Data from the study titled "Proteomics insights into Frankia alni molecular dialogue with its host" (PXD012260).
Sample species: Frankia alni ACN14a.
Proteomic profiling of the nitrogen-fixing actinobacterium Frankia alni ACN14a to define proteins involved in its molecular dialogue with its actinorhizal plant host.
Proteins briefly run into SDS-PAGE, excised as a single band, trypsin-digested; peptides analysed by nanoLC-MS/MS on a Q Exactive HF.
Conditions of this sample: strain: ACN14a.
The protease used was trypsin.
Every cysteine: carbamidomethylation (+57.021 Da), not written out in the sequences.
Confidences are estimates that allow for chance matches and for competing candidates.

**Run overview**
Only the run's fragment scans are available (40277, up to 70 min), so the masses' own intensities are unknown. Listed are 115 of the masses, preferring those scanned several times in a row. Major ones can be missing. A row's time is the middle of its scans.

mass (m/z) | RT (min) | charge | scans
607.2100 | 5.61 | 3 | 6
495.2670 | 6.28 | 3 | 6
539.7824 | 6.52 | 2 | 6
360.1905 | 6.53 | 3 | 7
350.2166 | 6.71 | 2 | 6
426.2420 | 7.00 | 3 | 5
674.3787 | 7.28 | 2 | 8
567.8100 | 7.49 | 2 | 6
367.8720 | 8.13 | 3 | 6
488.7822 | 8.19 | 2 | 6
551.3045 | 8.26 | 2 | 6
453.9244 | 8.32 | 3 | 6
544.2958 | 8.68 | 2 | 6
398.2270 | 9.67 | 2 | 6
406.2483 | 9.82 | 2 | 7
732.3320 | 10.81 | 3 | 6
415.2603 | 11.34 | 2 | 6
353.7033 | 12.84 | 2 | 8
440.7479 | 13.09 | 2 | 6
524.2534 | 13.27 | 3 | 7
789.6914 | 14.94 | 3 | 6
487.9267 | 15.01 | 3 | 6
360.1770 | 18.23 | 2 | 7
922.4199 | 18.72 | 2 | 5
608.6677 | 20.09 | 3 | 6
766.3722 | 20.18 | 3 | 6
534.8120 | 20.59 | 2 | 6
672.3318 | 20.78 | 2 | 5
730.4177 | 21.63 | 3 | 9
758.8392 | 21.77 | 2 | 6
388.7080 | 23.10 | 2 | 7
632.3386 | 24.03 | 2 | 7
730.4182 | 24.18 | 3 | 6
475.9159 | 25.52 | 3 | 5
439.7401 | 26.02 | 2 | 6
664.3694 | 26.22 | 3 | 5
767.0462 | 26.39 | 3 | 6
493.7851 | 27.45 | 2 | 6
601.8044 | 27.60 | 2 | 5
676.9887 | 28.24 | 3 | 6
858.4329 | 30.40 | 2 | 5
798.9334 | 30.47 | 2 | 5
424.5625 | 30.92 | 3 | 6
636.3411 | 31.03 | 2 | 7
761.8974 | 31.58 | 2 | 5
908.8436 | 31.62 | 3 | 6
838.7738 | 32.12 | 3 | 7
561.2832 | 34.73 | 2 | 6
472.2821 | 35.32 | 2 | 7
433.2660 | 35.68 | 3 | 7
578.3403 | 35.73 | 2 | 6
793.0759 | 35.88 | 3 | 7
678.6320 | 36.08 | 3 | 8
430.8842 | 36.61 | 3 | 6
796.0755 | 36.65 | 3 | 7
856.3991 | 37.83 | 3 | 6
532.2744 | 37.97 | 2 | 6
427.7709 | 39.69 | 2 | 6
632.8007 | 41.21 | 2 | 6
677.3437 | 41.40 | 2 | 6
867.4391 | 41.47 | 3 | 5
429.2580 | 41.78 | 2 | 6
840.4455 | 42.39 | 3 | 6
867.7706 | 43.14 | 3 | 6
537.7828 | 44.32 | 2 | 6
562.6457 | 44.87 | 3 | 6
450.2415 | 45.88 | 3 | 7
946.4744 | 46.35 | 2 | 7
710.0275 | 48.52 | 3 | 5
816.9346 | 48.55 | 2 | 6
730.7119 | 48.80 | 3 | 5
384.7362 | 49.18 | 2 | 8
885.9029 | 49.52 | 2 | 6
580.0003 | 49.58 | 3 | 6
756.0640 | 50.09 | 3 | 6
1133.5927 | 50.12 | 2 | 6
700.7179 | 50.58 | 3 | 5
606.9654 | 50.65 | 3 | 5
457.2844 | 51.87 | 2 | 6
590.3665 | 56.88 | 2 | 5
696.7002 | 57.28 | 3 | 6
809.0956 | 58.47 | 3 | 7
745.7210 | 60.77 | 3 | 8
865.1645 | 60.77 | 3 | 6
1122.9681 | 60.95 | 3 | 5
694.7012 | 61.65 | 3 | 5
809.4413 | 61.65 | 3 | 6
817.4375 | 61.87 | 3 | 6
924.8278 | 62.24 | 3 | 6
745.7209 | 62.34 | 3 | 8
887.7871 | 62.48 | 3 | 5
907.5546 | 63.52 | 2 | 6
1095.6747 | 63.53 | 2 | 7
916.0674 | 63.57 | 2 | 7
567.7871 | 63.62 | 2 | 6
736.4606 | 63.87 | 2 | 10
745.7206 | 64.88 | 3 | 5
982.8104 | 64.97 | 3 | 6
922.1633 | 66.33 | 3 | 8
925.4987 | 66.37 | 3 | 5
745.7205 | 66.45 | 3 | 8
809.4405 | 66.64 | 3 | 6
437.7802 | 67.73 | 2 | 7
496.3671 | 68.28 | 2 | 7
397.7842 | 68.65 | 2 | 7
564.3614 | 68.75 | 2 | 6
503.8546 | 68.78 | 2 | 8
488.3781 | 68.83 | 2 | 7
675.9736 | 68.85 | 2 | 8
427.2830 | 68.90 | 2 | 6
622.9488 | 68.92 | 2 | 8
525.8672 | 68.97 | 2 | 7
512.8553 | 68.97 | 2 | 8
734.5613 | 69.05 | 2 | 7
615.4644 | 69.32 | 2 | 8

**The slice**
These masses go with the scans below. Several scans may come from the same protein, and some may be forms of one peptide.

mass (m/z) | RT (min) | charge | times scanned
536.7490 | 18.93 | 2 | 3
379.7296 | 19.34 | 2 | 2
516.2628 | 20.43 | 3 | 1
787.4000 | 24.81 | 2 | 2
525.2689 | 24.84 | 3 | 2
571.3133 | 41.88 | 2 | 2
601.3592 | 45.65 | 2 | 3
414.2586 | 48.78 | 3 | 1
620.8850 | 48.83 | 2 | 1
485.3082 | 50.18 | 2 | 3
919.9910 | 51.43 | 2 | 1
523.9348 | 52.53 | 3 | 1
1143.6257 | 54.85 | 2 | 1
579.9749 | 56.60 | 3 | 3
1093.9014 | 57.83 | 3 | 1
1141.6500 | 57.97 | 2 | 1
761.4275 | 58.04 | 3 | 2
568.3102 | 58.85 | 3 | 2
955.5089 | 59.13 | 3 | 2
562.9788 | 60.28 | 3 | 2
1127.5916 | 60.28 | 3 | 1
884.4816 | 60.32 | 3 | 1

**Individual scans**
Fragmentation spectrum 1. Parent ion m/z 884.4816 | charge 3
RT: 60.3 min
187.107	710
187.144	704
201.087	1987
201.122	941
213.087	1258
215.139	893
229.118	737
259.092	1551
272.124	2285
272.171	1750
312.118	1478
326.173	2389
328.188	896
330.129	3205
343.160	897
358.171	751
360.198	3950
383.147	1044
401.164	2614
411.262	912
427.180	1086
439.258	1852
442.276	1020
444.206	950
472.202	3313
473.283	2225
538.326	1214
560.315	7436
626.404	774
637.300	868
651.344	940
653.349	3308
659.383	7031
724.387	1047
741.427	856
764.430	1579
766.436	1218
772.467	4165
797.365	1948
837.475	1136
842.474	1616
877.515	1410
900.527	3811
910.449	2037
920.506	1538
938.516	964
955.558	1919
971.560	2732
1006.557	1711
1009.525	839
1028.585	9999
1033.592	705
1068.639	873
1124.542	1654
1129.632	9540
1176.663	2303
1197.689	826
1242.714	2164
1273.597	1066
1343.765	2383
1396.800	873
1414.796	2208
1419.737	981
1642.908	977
Interpretation: AAEEAPDLIVDIATLTGAQIVSLGQR
Probability correct: 0.99
Assignments: 187.11: int. VS, 187.14: int. TL-CO, 201.09: int. AE, 201.12: int. SL, 213.09: int. PD, 215.14: int. TL, 229.12: int. DL, 259.09: int. EE, 272.12: b3, 312.12: int. AEE-H2O, 326.17: int. PDL, 328.19: int. IVD, 330.13: int. AEE, 358.17: int. TGAQ, 360.20: y3, 401.16: b4, 427.18: int. EEAP, 444.21: a5, 472.20: b5, 473.28: y4, 538.33: int. PDLIV, 560.32: y5, 653.35: int. PDLIVD, 659.38: y6, 772.47: y7, 797.37: b8, 900.53: y8, 910.45: b9, 971.56: y9, 1009.53: b10, 1028.59: y10, 1124.54: b11, 1129.63: y11, 1242.71: y12, 1343.77: y13, 1396.80: y14-H2O, 1414.80: y14, 1642.91: y16

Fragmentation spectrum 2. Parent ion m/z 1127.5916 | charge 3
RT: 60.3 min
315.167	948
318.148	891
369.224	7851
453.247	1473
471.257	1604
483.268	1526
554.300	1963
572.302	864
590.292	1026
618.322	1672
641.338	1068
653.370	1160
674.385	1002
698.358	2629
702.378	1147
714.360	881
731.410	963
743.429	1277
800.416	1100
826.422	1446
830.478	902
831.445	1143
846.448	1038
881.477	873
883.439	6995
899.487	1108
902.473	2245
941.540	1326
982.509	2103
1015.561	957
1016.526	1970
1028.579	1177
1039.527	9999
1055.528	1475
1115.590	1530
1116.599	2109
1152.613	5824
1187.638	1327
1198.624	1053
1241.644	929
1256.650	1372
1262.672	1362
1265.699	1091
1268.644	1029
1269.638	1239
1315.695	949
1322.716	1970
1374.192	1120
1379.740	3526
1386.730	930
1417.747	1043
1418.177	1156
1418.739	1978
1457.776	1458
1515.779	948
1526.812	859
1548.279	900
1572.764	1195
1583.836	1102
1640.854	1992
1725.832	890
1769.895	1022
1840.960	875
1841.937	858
Interpretation: ATAAGVTVEVLDEVALAEGGFGGIIGVGQGSANPPR with an M+1 precursor
Probability correct: 0.99
Assignments: 315.17: b4, 369.22: y3, 453.25: b6-H2O, 471.26: b6, 483.27: y4, 554.30: y5, 572.30: b7, 641.34: y6, 698.36: y7, 800.42: b9, 826.42: y8, 881.48: b10-H2O, 883.44: y9, 899.49: b10, 982.51: y10, 1039.53: y11, 1152.61: y12, 1256.65: b13, 1265.70: y13, 1322.72: y14, 1379.74: y15, 1526.81: y16, 1583.84: y17, 1640.85: y18, 1769.90: y19

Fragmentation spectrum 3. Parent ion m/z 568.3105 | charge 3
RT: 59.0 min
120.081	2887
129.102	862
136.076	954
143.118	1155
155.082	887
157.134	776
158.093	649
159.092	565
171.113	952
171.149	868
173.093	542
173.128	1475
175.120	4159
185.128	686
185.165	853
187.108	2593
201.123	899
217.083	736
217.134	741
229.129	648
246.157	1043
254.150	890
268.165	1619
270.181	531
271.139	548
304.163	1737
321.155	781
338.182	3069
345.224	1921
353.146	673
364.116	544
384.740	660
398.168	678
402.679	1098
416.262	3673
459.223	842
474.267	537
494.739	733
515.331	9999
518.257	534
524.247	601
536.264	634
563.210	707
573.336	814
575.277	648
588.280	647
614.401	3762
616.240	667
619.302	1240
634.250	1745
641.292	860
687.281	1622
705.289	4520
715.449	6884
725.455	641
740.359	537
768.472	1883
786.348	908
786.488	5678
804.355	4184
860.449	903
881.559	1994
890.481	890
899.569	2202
Interpretation: TDM[Oxidation]AGAAAVLATVVAVAR
Probability correct: 0.99
Assignments: 143.12: int. AV-CO, 155.08: int. AT-H2O, 157.13: int. LA-CO, 158.09: y1-NH3, 171.11: int. AV, 173.09: int. AT, 173.13: int. TV-CO, 175.12: y1, 185.13: int. LA, 201.12: int. TV, 217.08: b2, 229.13: y2-NH3, 246.16: y2, 270.18: int. VVA, 271.14: int. AGAA, 345.22: y3, 364.12: b3, 384.74: y8-H2O++, 416.26: y4, 515.33: y5, 563.21: b6, 614.40: y6, 616.24: b7-H2O, 634.25: b7, 641.29: b8-CH4SO, 687.28: b8-H2O, 705.29: b8, 715.45: y7, 740.36: b9-CH4SO, 768.47: y8-H2O, 786.35: b9-H2O, 786.49: y8, 804.36: b9, 881.56: y9-H2O, 899.57: y9

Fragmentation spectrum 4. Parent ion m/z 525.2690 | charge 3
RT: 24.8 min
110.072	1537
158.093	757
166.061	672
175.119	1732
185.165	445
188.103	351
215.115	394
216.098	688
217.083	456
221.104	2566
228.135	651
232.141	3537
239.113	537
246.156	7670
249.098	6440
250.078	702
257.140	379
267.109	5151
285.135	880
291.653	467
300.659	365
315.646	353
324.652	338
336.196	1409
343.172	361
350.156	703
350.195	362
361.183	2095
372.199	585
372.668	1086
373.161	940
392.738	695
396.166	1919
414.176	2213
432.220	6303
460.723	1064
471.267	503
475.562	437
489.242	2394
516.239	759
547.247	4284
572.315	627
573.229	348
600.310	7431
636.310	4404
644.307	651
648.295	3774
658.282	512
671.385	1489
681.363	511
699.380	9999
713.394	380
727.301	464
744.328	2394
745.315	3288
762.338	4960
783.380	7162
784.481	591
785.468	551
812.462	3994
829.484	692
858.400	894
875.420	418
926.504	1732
Interpretation: GGTRVEVLNTDAEGR
Probability correct: 0.99
Assignments: 158.09: y1-NH3, 175.12: y1, 188.10: a3, 215.12: y2-NH3, 216.10: b3, 217.08: int. TD, 228.14: int. LN, 232.14: y2, 291.65: b6-H2O++, 300.66: b6++, 315.65: y6-H2O++, 324.65: y6++, 343.17: y3-H2O, 350.20: b7++, 361.18: y3, 372.20: b4, 372.67: y7-H2O++, 373.16: y7-NH3++, 432.22: y4, 471.27: b5, 547.25: y5, 572.32: a6, 600.31: b6, 648.30: y6, 671.39: a7, 681.36: b7-H2O, 699.38: b7, 744.33: y7-H2O, 745.32: y7-NH3, 762.34: y7, 812.46: b8, 858.40: y8-NH3, 875.42: y8, 926.50: b9

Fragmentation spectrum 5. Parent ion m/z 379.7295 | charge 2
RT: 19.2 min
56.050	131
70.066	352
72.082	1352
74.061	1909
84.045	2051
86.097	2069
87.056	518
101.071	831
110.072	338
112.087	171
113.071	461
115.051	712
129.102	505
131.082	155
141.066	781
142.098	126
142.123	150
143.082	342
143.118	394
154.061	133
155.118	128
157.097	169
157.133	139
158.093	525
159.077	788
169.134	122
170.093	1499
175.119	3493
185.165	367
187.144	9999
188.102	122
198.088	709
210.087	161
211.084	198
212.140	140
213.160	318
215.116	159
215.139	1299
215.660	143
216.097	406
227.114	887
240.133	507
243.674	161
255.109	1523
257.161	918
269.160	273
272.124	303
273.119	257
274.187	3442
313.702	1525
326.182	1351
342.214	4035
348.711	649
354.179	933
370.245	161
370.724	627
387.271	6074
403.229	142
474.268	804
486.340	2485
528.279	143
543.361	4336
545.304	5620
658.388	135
Interpretation: GGTGVIVR
Probability correct: 0.99
Assignments: 72.08: V immonium, 74.06: T immonium, 86.10: L/I immonium, 87.06: a2, 112.09: R-NH3 immonium, 115.05: b2, 129.10: int. GV-CO, 131.08: int. GT-CO, 141.07: int. GT-H2O, 157.10: int. GV, 158.09: y1-NH3, 159.08: int. GT, 175.12: y1, 185.17: int. VI-CO, 188.10: a3, 198.09: b3-H2O, 213.16: int. VI, 216.10: b3, 243.67: y4++, 255.11: b4-H2O, 257.16: y2-NH3, 273.12: b4, 274.19: y2, 313.70: y6-H2O++, 342.21: y7-H2O++, 354.18: b5-H2O, 370.25: y3-NH3, 370.72: p-H2O++, 387.27: y3, 486.34: y4, 543.36: y5
Likely also present: TIAAEVR (2+), giving 215.14: b2, 403.23: y3, 474.27: y4, 545.30: y5, 658.39: y6

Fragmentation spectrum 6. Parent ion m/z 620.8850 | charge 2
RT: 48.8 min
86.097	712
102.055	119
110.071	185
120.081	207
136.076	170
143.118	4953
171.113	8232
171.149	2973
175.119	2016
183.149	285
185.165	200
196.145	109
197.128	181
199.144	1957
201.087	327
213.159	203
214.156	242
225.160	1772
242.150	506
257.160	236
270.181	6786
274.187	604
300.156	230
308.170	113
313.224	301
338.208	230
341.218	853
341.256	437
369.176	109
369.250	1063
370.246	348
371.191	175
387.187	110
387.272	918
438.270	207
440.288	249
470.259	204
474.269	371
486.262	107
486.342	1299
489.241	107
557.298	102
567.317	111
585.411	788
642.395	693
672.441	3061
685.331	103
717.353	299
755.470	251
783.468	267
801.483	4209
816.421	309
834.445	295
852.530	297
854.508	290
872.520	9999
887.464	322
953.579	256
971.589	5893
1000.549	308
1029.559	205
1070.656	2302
Interpretation: AVVVAESVVLVR
Probability correct: 0.99
Assignments: 86.10: L/I immonium, 102.06: E immonium, 143.12: a2, 171.11: b2, 171.15: int. VV-CO, 175.12: y1, 185.17: int. VL-CO, 199.14: int. VV, 201.09: int. AE, 213.16: int. VL, 257.16: y2-NH3, 270.18: b3, 274.19: y2, 300.16: int. VAE, 341.26: a4, 369.25: b4, 370.25: y3-NH3, 387.19: int. VAES, 387.27: y3, 440.29: b5, 486.34: y4, 585.41: y5, 672.44: y6, 783.47: y7-H2O, 801.48: y7, 872.52: y8, 953.58: y9-H2O, 971.59: y9, 1070.66: y10
Likely also present: GIHYVDVGTSGGVFGLER (3+), giving 308.17: b3, 474.27: y4, 685.33: b6, 834.45: y8

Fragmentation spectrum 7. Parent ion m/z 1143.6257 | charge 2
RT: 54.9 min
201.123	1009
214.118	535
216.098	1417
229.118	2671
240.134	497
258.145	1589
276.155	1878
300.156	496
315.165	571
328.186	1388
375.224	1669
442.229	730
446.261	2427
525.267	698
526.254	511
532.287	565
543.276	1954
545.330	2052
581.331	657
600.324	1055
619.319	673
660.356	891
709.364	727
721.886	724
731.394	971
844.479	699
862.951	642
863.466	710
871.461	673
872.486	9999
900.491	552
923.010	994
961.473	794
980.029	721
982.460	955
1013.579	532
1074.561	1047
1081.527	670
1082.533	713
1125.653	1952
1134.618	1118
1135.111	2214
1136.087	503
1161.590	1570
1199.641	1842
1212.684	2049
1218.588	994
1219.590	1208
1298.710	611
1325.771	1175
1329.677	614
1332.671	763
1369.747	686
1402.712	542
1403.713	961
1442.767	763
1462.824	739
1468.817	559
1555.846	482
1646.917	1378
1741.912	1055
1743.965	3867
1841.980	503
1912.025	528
Interpretation: DLVNTPPSHLSPALLADVAVEK
Probability correct: 0.99
Assignments: 201.12: a2, 214.12: int. VN, 216.10: int. NT, 229.12: b2, 258.15: y2-H2O, 276.16: y2, 300.16: int. LAD, 315.17: int. VNT, 328.19: b3, 375.22: y3, 442.23: b4, 446.26: y4, 525.27: b5-H2O, 526.25: b5-NH3, 532.29: int. PPSHL, 543.28: b5, 545.33: y5, 581.33: int. PALLAD, 619.32: int. PPSHLS, 660.36: y6, 721.89: b14++, 731.39: y7, 844.48: y8, 862.95: b17-NH3++, 871.46: b17++, 872.49: y17++, 923.01: y18++, 961.47: b9, 980.03: y19++, 1074.56: b10, 1125.65: y11, 1134.62: p-H2O++, 1135.11: p-NH3++, 1161.59: b11, 1212.68: y12, 1325.77: y13, 1329.68: b13, 1442.77: b14, 1462.82: y14, 1555.85: b15, 1646.92: y16, 1741.91: b17, 1743.97: y17, 1912.03: b19

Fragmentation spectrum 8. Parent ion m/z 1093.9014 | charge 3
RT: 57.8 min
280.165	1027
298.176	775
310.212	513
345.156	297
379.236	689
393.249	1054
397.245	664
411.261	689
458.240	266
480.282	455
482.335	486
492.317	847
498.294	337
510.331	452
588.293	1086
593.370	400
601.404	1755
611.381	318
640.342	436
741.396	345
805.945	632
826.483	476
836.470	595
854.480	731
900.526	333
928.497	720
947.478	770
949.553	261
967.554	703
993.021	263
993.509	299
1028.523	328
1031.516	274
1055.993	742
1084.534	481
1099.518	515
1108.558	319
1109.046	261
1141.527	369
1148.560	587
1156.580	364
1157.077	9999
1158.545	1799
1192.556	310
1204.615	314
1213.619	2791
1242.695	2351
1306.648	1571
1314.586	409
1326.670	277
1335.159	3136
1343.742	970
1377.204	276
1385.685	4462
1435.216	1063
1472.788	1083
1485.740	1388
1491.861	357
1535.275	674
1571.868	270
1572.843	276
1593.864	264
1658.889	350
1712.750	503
Interpretation: LPVTVTGWLPCAENMPSGEAIRPSDVLTLR
Probability correct: 0.99
Assignments: 280.17: int. PVT-H2O, 298.18: int. PVT, 310.21: b3, 345.16: int. TGW, 393.25: b4-H2O, 397.25: int. PVTV, 411.26: b4, 458.24: int. TGWL, 482.34: a5, 492.32: b5-H2O, 498.29: int. PVTVT, 510.33: b5, 593.37: b6-H2O, 601.40: y5, 611.38: b6, 805.95: y15++, 826.48: a8, 836.47: b8-H2O, 854.48: b8, 900.53: y8, 928.50: y17++, 949.55: b9-H2O, 967.55: b9, 993.02: y18++, 1028.52: y19++, 1099.52: y20-H2O++, 1108.56: y20++, 1148.56: y21-NH3++, 1157.08: y21++, 1204.62: y22-H2O++, 1213.62: y22++, 1306.65: y23++, 1326.67: y24-NH3++, 1335.16: y24++, 1385.69: y25++, 1435.22: y26++, 1485.74: y27++, 1535.28: y28++, 1593.86: y15-NH3

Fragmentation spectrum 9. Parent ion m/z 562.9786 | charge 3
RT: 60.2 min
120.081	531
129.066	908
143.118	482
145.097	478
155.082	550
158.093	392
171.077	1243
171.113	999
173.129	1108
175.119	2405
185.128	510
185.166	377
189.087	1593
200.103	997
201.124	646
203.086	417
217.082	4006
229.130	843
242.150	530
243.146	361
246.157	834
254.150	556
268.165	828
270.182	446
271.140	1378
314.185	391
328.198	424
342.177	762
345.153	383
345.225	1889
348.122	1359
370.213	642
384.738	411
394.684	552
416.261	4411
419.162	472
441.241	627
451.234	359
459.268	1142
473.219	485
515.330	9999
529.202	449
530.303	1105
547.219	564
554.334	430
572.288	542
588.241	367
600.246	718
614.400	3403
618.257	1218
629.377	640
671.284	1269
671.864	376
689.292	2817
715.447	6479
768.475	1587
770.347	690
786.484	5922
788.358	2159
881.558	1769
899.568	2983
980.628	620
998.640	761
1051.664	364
Compared with scan 3, the neutral mass is about 16.00 Da lighter. Recurring here: that scan's y2, y3, y4, y5, y6, y7, y8 and y9. Shifted by that mass: scan 3's b3 to 348.12, b6 to 547.22, b7 to 618.26, b8 to 689.29, b9 to 788.36.
Interpretation: TDMAGAAAVLATVVAVAR
Probability correct: 0.99
Assignments: 129.07: int. AG, 143.12: int. AV-CO, 158.09: y1-NH3, 171.11: int. AV, 173.13: int. TV-CO, 175.12: y1, 185.13: int. LA, 189.09: a2, 200.10: int. AGA, 201.12: int. TV, 203.09: int. MA, 217.08: b2, 229.13: y2-NH3, 242.15: int. AAV, 246.16: y2, 270.18: int. VVA, 271.14: int. AGAA, 328.20: y3-NH3, 345.23: y3, 348.12: b3, 384.74: y8-H2O++, 416.26: y4, 419.16: b4, 515.33: y5, 529.20: b6-H2O, 547.22: b6, 600.25: b7-H2O, 614.40: y6, 618.26: b7, 671.28: b8-H2O, 689.29: b8, 715.45: y7, 768.48: y8-H2O, 770.35: b9-H2O, 786.48: y8, 788.36: b9, 881.56: y9-H2O, 899.57: y9, 980.63: y10-H2O, 998.64: y10, 1051.66: y11-H2O

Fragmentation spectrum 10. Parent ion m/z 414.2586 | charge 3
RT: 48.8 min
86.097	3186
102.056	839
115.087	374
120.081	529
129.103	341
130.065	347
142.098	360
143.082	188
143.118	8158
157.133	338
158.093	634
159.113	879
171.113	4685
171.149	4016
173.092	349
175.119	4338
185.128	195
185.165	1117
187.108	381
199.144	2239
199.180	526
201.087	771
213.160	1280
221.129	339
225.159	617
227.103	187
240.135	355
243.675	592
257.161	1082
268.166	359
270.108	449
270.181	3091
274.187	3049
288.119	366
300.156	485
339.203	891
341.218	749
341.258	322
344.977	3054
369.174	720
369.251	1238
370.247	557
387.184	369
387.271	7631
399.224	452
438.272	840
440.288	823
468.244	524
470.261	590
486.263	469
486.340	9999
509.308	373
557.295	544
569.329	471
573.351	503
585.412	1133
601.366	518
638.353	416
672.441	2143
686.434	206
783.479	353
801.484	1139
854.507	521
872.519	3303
The same neutral mass as scan 6, at another charge and at about the same time. The peaks in common include that scan's y1, y2, y3, y4, y5, y6, y7 and y8.
Interpretation: AVVVAESVVLVR
Probability correct: 0.99
Assignments: 86.10: L/I immonium, 102.06: E immonium, 143.12: a2, 158.09: y1-NH3, 159.11: int. SV-CO, 171.11: b2, 171.15: int. VV-CO, 173.09: int. AE-CO, 175.12: y1, 185.17: int. VL-CO, 187.11: int. SV, 199.14: int. VV, 201.09: int. AE, 213.16: int. VL, 243.68: y4++, 257.16: y2-NH3, 270.11: int. AES-H2O, 270.18: b3, 274.19: y2, 288.12: int. AES, 300.16: int. VAE, 369.25: b4, 370.25: y3-NH3, 387.27: y3, 399.22: int. VVAE, 440.29: b5, 486.34: y4, 569.33: b6, 585.41: y5, 638.35: b7-H2O, 672.44: y6, 783.48: y7-H2O, 801.48: y7, 854.51: b9, 872.52: y8

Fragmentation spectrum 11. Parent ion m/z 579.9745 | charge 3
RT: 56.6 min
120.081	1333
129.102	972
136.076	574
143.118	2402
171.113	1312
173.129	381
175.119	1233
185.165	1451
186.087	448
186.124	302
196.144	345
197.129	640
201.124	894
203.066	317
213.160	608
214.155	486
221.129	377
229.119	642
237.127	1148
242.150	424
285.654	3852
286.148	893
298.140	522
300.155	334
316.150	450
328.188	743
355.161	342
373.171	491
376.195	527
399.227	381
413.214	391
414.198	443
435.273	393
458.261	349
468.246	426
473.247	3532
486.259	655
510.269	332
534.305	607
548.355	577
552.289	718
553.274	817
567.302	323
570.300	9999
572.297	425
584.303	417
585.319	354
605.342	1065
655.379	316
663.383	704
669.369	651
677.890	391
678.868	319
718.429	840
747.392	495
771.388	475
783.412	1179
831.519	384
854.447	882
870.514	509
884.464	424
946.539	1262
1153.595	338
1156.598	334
Interpretation: GLDSLVADIANVPPGGSR
Probability correct: 0.99
Assignments: 143.12: a2, 171.11: b2, 173.13: int. SL-CO, 175.12: y1, 186.09: int. AN, 197.13: int. VP, 201.12: int. SL, 203.07: int. DS, 229.12: int. LD, 237.13: y5++, 285.65: y6++, 298.14: int. LDS-H2O, 300.16: int. ADI, 316.15: int. LDS, 355.16: b4-H2O, 373.17: b4, 376.20: y4, 399.23: int. LVAD, 414.20: int. DIAN, 458.26: a5, 468.25: b5-H2O, 473.25: y5, 486.26: b5, 552.29: y6-H2O, 553.27: y6-NH3, 570.30: y6, 669.37: y7, 771.39: b8, 783.41: y8, 854.45: y9, 1153.60: y12
Likely also present: VIDLLAPYVR (2+), giving 213.16: b2, 328.19: b3, 534.31: y4, 605.34: y5, 718.43: y6, 946.54: y8

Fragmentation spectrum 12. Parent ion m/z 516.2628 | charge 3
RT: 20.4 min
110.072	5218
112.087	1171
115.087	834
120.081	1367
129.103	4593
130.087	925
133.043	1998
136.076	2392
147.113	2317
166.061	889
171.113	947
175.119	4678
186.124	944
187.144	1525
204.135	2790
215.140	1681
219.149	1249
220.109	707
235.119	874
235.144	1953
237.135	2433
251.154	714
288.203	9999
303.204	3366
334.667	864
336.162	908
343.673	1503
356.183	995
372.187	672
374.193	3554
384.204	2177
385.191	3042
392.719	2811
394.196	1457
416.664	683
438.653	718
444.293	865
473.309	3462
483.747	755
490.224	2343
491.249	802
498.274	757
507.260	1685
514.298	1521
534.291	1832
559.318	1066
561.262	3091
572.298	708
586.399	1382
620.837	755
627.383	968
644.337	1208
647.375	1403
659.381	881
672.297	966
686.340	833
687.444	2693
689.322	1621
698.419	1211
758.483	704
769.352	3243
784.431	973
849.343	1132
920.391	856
Interpretation: KIGNTLACQADAER
Probability correct: 0.90
Assignments: 112.09: R-NH3 immonium, 133.04: C(cam) immonium, 175.12: y1, 336.16: y6-H2O++, 416.66: y7-NH3++, 490.22: y4, 514.30: b5, 561.26: y5, 627.38: b6, 672.30: y6-NH3, 689.32: y6, 698.42: b7, 849.34: y7, 920.39: y8
Likely also present: VHHPTNTATIGIVGK (3+), giving 147.11: y1, 204.14: y2, 237.14: b2, 303.20: y3, 374.19: b3, 473.31: y5, 686.34: b6, 687.44: y7

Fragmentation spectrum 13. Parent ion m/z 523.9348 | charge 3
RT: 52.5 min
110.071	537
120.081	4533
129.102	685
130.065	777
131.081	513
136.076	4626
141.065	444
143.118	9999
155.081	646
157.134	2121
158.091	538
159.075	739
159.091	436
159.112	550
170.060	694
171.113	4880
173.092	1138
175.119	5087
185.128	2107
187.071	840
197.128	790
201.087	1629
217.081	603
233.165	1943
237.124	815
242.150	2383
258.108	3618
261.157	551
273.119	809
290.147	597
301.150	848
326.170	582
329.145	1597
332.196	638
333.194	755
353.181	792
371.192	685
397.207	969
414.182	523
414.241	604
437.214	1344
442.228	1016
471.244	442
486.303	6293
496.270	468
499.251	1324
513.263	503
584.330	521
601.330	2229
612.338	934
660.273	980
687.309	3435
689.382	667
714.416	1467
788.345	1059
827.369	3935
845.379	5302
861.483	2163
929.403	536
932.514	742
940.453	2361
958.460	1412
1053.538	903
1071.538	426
Interpretation: AVAEGALLGTYSFDR
Probability correct: 0.99
Assignments: 120.08: F immonium, 131.08: int. GT-CO, 136.08: Y immonium, 141.07: int. GT-H2O, 143.12: a2, 157.13: int. AL-CO, 158.09: y1-NH3, 159.08: int. GT, 171.11: b2, 173.09: int. AE-CO, 175.12: y1, 185.13: int. AL, 187.07: int. EG, 201.09: int. AE, 242.15: b3, 258.11: int. AEG, 273.12: y2-NH3, 290.15: y2, 329.15: int. AEGA, 353.18: b4-H2O, 371.19: b4, 437.21: y3, 499.25: b6, 612.34: b7, 687.31: y5, 827.37: y7-H2O, 845.38: y7, 940.45: y8-H2O, 958.46: y8, 1053.54: y9-H2O, 1071.54: y9

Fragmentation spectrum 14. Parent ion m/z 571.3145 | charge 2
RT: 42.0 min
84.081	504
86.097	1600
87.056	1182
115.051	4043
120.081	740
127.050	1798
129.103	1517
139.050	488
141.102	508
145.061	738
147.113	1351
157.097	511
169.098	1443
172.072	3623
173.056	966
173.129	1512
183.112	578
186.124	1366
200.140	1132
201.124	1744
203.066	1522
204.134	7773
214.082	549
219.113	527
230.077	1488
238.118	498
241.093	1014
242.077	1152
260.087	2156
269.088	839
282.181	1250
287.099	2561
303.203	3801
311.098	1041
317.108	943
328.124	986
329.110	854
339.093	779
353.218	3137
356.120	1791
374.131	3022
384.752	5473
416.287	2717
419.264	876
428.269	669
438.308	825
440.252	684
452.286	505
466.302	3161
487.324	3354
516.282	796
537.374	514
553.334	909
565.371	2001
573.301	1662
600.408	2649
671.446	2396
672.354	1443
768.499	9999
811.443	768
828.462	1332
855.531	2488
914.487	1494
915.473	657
Interpretation: GGGDSPALALVGK
Probability correct: 0.99
Assignments: 84.08: K-NH3 immonium, 86.10: L/I immonium, 87.06: a2, 115.05: b2, 129.10: y1-H2O, 141.10: int. PA-CO, 145.06: int. GD-CO, 147.11: y1, 157.10: int. VG, 169.10: int. PA, 172.07: b3, 173.06: int. GD, 186.12: y2-H2O, 203.07: int. DS, 204.13: y2, 230.08: int. GGD, 242.08: int. GDS-H2O, 260.09: int. GDS, 269.09: b4-H2O, 282.18: int. PAL, 287.10: b4, 303.20: y3, 317.11: int. GGDS, 353.22: int. PALA, 356.12: b5-H2O, 374.13: b5, 384.75: y8++, 416.29: y4, 419.26: y9-H2O++, 428.27: y9++, 466.30: int. PALAL, 487.32: y5, 565.37: int. PALALV, 600.41: y6, 671.45: y7, 768.50: y8, 855.53: y9

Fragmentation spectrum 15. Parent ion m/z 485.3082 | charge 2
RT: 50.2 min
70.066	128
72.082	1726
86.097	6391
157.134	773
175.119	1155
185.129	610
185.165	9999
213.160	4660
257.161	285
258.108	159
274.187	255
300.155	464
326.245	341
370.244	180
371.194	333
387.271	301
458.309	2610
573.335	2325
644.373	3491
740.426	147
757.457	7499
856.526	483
Interpretation: LVLADALVR
Probability correct: 0.99
Assignments: 72.08: V immonium, 86.10: L/I immonium, 157.13: int. LA-CO, 175.12: y1, 185.13: int. LA, 185.17: a2, 213.16: b2, 257.16: y2-NH3, 258.11: int. ADA, 274.19: y2, 300.16: int. LAD, 326.25: b3, 370.24: y3-NH3, 371.19: int. LADA, 387.27: y3, 458.31: y4, 573.34: y5, 644.37: y6, 740.43: y7-NH3, 757.46: y7, 856.53: y8

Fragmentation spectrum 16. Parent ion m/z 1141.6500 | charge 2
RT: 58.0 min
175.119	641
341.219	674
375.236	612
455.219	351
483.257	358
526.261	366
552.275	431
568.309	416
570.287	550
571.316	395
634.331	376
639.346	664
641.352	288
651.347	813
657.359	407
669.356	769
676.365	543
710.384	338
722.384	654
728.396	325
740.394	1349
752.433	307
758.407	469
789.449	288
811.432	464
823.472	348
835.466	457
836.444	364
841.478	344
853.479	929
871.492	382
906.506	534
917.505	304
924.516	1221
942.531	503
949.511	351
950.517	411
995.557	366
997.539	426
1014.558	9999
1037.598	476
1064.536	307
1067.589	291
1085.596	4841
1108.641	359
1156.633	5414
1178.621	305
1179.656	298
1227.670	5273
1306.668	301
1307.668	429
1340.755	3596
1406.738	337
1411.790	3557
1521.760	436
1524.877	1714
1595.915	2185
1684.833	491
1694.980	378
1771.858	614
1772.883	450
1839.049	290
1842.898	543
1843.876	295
Interpretation: TLAGTGSVALALAAAPGAITAESLR
Probability correct: 0.90
Assignments: 175.12: y1, 375.24: y3, 483.26: b6-H2O, 570.29: b7-H2O, 669.36: b8-H2O, 676.37: y6, 740.39: b9-H2O, 758.41: b9, 789.45: y7, 853.48: b10-H2O, 871.49: b10, 917.51: y9, 924.52: b11-H2O, 942.53: b11, 997.54: y10-NH3, 1014.56: y10, 1037.60: b12-H2O, 1067.59: y11-H2O, 1085.60: y11, 1108.64: b13-H2O, 1156.63: y12, 1227.67: y13, 1340.76: y14, 1411.79: y15, 1524.88: y16, 1595.92: y17, 1694.98: y18, 1839.05: y20

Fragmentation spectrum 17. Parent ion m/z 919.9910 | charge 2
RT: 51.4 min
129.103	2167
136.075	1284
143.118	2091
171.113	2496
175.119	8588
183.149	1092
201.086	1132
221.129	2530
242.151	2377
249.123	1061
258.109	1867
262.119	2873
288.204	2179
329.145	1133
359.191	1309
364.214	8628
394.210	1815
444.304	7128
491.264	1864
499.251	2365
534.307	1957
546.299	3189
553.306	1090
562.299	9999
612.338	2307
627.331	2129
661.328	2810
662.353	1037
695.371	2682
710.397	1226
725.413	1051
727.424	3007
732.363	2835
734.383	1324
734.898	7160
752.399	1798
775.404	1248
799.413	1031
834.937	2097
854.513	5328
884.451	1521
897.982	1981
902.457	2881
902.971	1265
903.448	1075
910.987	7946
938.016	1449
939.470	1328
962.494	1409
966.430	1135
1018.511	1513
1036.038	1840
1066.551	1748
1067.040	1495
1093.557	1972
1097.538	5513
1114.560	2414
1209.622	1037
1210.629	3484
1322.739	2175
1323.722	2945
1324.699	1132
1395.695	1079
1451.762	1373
Compared with scan 13, the neutral mass is about 269.18 Da heavier. Shared peaks include that scan's b2, b3, b6, b7 and y1. Shifted by that mass: scan 13's y7 to 1114.56 (y9 here).
Interpretation: AVAEGALLGTYSFDRLR
Probability correct: 0.99
Assignments: 136.08: Y immonium, 143.12: a2, 171.11: b2, 175.12: y1, 201.09: int. AE, 242.15: b3, 258.11: int. AEG, 288.20: y2, 329.15: int. AEGA, 444.30: y3, 499.25: b6, 612.34: b7, 662.35: y11-NH3++, 725.41: b8, 734.90: y13++, 799.41: y14++, 834.94: y15++, 910.99: p-H2O++, 939.47: y7-NH3, 1097.54: y9-NH3, 1114.56: y9, 1209.62: y10-H2O, 1210.63: y10-NH3, 1322.74: y11-H2O, 1323.72: y11-NH3, 1395.70: b14, 1451.76: y13-NH3

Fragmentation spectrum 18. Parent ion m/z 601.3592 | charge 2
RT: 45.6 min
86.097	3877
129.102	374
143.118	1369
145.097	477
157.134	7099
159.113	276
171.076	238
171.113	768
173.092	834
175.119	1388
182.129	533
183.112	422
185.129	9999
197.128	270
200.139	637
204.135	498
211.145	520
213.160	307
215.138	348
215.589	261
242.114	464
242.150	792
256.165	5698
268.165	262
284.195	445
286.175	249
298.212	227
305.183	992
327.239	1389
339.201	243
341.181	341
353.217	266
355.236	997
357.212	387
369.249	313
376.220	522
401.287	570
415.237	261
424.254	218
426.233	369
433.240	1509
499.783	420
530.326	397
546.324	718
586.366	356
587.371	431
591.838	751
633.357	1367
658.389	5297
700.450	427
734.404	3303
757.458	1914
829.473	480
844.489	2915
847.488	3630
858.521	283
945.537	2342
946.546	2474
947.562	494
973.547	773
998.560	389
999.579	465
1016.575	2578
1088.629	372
Interpretation: LAAVLTSLGATGK
Probability correct: 0.99
Assignments: 86.10: L/I immonium, 129.10: y1-H2O, 143.12: int. AV-CO, 145.10: int. AT-CO, 157.13: a2, 171.11: int. AV, 173.09: int. AT, 185.13: b2, 197.13: int. LT-H2O, 204.14: y2, 213.16: int. VL, 215.14: int. LT, 242.15: int. AAV, 256.17: b3, 284.20: int. AVL, 305.18: y3, 327.24: a4, 355.24: b4, 376.22: y4, 433.24: y5, 546.32: y6, 633.36: y7, 734.40: y8, 829.47: y9-H2O, 847.49: y9, 999.58: y11-H2O, 1088.63: y12

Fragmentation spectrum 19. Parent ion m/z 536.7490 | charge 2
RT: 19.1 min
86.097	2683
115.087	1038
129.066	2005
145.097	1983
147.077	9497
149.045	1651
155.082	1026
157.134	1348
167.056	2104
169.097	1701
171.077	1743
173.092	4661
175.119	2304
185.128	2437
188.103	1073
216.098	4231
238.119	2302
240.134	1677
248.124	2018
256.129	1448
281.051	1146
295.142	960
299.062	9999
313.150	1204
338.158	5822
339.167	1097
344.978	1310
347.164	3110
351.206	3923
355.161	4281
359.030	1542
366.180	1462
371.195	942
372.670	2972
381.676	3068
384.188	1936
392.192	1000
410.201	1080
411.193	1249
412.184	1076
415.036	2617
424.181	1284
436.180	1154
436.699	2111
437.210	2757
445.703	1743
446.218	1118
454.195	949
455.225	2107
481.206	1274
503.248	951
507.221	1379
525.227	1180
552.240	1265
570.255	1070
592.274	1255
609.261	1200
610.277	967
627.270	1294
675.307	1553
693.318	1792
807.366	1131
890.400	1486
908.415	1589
Interpretation: AGSPAADGPTTAG
Probability correct: 0.99
Assignments: 129.07: b2, 147.08: y2, 188.10: a3, 216.10: b3, 238.12: int. SPA-H2O, 240.13: int. PAA, 248.12: y3, 256.13: int. SPA, 295.14: b4-H2O, 313.15: b4, 355.16: int. PAAD, 366.18: b5-H2O, 371.20: int. PTTA, 384.19: b5, 412.18: int. PAADG, 437.21: b6-H2O, 455.23: b6, 503.25: y6, 552.24: b7-H2O, 570.26: b7, 609.26: b8-H2O, 627.27: b8, 807.37: b10-H2O, 908.42: b11-H2O

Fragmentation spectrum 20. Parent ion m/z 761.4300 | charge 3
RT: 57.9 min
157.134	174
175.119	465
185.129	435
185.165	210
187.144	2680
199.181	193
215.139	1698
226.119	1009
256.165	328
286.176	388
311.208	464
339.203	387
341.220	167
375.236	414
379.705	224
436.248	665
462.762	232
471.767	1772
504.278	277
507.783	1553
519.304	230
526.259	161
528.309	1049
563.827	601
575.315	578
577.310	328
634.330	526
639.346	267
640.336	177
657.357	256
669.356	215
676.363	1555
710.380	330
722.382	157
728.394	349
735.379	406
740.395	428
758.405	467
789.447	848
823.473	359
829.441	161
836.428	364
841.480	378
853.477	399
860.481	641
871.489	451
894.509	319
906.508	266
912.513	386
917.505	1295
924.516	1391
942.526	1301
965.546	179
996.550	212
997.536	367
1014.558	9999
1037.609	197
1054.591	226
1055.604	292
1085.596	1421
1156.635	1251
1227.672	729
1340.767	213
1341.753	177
Same neutral mass as scan 16, in a different charge state and at about the same time. Recurring here: that scan's y6, y7, y9, y10, y11, y12, y13 and y14.
Interpretation: TLAGTGSVALALAAAPGAITAESLR
Probability correct: 0.99
Assignments: 157.13: int. LA-CO, 175.12: y1, 185.13: int. LA, 187.14: a2, 215.14: b2, 226.12: int. APG, 256.17: int. ALA, 286.18: b3, 339.20: int. PGAI, 375.24: y3, 504.28: y4, 507.78: y10++, 575.32: y5, 669.36: b8-H2O, 676.36: y6, 740.40: b9-H2O, 758.41: b9, 789.45: y7, 853.48: b10-H2O, 860.48: y8, 871.49: b10, 917.51: y9, 924.52: b11-H2O, 942.53: b11, 996.55: y10-H2O, 997.54: y10-NH3, 1014.56: y10, 1037.61: b12-H2O, 1055.60: b12, 1085.60: y11, 1156.64: y12, 1227.67: y13, 1340.77: y14
Likely also present: LLNVASYDVELDLTTGPGTFR (3+), giving 341.22: b3, 577.31: y5, 634.33: y6, 735.38: y7, 836.43: y8

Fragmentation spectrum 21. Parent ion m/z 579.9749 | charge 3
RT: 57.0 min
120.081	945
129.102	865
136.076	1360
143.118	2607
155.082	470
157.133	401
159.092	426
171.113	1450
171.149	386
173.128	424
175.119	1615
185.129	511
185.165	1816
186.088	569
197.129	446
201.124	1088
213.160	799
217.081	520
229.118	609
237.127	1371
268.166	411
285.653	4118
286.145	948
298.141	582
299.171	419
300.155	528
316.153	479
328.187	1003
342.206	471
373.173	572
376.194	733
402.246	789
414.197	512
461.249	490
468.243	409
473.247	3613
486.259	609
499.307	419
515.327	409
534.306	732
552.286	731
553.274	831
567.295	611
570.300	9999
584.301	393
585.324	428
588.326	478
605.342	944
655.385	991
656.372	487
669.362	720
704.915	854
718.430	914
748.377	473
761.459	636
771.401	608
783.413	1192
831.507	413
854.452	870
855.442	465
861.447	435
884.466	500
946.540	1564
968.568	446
The same precursor as scan 11 and at about the same time. Recurring here: that scan's y4, y5, y5++, y6, y6++, y7, y8 and y9.
Interpretation: GLDSLVADIANVPPGGSR
Probability correct: 0.99
Assignments: 143.12: a2, 155.08: int. PG, 157.13: int. IA-CO, 171.11: b2, 173.13: int. SL-CO, 175.12: y1, 185.13: int. IA, 185.17: int. LV-CO, 186.09: int. AN, 197.13: int. VP, 201.12: int. SL, 213.16: int. LV, 229.12: int. LD, 237.13: y5++, 285.65: y6++, 298.14: int. LDS-H2O, 299.17: int. IAN, 300.16: int. ADI, 316.15: int. LDS, 373.17: b4, 376.19: y4, 414.20: int. DIAN, 468.24: b5-H2O, 473.25: y5, 486.26: b5, 552.29: y6-H2O, 553.27: y6-NH3, 570.30: y6, 585.32: b6, 669.36: y7, 783.41: y8, 854.45: y9, 884.47: b9

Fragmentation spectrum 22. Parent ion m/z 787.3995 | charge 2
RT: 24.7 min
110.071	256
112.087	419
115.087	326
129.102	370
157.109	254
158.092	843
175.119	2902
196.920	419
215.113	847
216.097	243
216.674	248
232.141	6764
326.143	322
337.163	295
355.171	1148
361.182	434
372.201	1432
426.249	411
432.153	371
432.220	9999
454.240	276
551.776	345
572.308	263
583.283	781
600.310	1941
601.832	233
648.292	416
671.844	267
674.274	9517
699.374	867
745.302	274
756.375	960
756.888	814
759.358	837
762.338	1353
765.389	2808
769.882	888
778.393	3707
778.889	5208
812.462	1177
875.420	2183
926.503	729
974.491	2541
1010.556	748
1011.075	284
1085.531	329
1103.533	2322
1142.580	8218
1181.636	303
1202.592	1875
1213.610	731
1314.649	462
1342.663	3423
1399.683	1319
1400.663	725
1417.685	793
The same neutral mass as scan 4, at another charge and at about the same time. Shared peaks include that scan's b9, y1, y2, y3, y4, y6, y7 and y8.
Interpretation: GGTRVEVLNTDAEGR
Probability correct: 0.99
Assignments: 112.09: R-NH3 immonium, 157.11: y1-H2O, 158.09: y1-NH3, 175.12: y1, 215.11: y2-NH3, 216.10: b3, 232.14: y2, 355.17: b4-NH3, 361.18: y3, 372.20: b4, 432.22: y4, 454.24: b5-NH3, 583.28: b6-NH3, 600.31: b6, 648.29: y6, 699.37: b7, 745.30: y7-NH3, 762.34: y7, 778.39: p-H2O++, 778.89: p-NH3++, 812.46: b8, 875.42: y8, 926.50: b9, 974.49: y9, 1085.53: y10-H2O, 1103.53: y10, 1142.58: b11, 1202.59: y11, 1213.61: b12, 1342.66: b13, 1399.68: b14

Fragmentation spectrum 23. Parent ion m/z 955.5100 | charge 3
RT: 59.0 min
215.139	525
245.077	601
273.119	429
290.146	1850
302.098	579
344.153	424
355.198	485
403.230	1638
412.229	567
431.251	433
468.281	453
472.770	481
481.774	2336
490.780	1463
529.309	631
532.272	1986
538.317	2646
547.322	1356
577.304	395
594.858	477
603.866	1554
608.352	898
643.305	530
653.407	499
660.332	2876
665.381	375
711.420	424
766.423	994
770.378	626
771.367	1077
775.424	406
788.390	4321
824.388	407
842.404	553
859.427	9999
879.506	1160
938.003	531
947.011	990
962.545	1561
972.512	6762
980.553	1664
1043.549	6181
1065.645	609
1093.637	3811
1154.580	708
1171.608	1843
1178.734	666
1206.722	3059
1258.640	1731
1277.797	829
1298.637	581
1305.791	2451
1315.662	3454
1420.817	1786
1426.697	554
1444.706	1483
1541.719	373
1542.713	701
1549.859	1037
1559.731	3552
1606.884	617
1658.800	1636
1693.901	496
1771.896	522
Interpretation: GRPTPVGTLTLLVDEGSQALAQQEIDR
Probability correct: 0.99
Assignments: 215.14: int. TL, 245.08: int. DE, 273.12: y2-NH3, 290.15: y2, 302.10: int. DEG, 355.20: int. TPVG, 403.23: y3, 412.23: b4, 431.25: b9-H2O++, 468.28: int. PVGTL, 481.77: b10-H2O++, 490.78: b10++, 532.27: y4, 538.32: b11-H2O++, 547.32: b11++, 577.30: y10-H2O++, 594.86: b12-H2O++, 603.87: b12++, 608.35: b6, 643.31: y5-NH3, 660.33: y5, 766.42: b8, 770.38: y6-H2O, 771.37: y6-NH3, 788.39: y6, 842.40: y7-NH3, 859.43: y7, 879.51: b9, 938.00: b19-H2O++, 947.01: b19++, 962.55: b10-H2O, 972.51: y8, 980.55: b10, 1043.55: y9, 1065.65: a11, 1093.64: b11, 1154.58: y10-NH3, 1171.61: y10, 1178.73: a12, 1206.72: b12, 1258.64: y11, 1277.80: a13, 1298.64: y12-NH3, 1305.79: b13, 1315.66: y12, 1420.82: b14, 1426.70: y13-H2O, 1444.71: y13, 1541.72: y14-H2O, 1542.71: y14-NH3, 1549.86: b15, 1559.73: y14, 1606.88: b16, 1658.80: y15, 1693.90: b17, 1771.90: y16

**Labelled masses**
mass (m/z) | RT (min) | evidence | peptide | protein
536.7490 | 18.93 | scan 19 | AGSPAADGPTTAG | pepA
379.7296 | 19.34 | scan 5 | GGTGVIVR | pepA
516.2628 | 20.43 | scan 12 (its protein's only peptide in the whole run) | KIGNTLACQADAER | Acyltransferase (Q0RS22) (rests on one peptide)
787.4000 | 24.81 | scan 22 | GGTRVEVLNTDAEGR | pepA
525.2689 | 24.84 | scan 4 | GGTRVEVLNTDAEGR | pepA
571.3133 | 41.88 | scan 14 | GGGDSPALALVGK | pepA
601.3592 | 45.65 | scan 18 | LAAVLTSLGATGK | pepA
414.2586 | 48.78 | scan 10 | AVVVAESVVLVR | pepA
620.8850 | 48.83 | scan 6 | AVVVAESVVLVR | pepA
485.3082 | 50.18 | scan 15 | LVLADALVR | pepA
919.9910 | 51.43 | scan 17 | AVAEGALLGTYSFDRLR | pepA
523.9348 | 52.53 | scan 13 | AVAEGALLGTYSFDR | pepA
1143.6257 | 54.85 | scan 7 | DLVNTPPSHLSPALLADVAVEK | pepA
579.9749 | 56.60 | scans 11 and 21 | GLDSLVADIANVPPGGSR | pepA
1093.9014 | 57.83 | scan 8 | LPVTVTGWLPCAENMPSGEAIRPSDVLTLR | pepA
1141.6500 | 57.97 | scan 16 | TLAGTGSVALALAAAPGAITAESLR | pepA
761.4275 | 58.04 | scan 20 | TLAGTGSVALALAAAPGAITAESLR | pepA
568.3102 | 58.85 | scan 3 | TDM[Oxidation]AGAAAVLATVVAVAR | pepA
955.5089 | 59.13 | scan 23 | GRPTPVGTLTLLVDEGSQALAQQEIDR | pepA
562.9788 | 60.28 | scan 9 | TDMAGAAAVLATVVAVAR | pepA
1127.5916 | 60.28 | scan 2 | ATAAGVTVEVLDEVALAEGGFGGIIGVGQGSANPPR with an M+1 precursor | pepA
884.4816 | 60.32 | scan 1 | AAEEAPDLIVDIATLTGAQIVSLGQR | pepA

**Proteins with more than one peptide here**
- Scans 1, 2, 3, 4, 5, 6, 7, 8, 9, 10, 11, 13, 14, 15, 16, 17, 18, 19, 20, 21, 22 and 23: 17 peptides of Probable cytosol aminopeptidase (pepA, Q0RFF5). These scans cover residues 28-40, 95-136, 142-238, 246-258, 280-297, 300-379, 416-433, 476-483 and 493-505 of its 505 residues.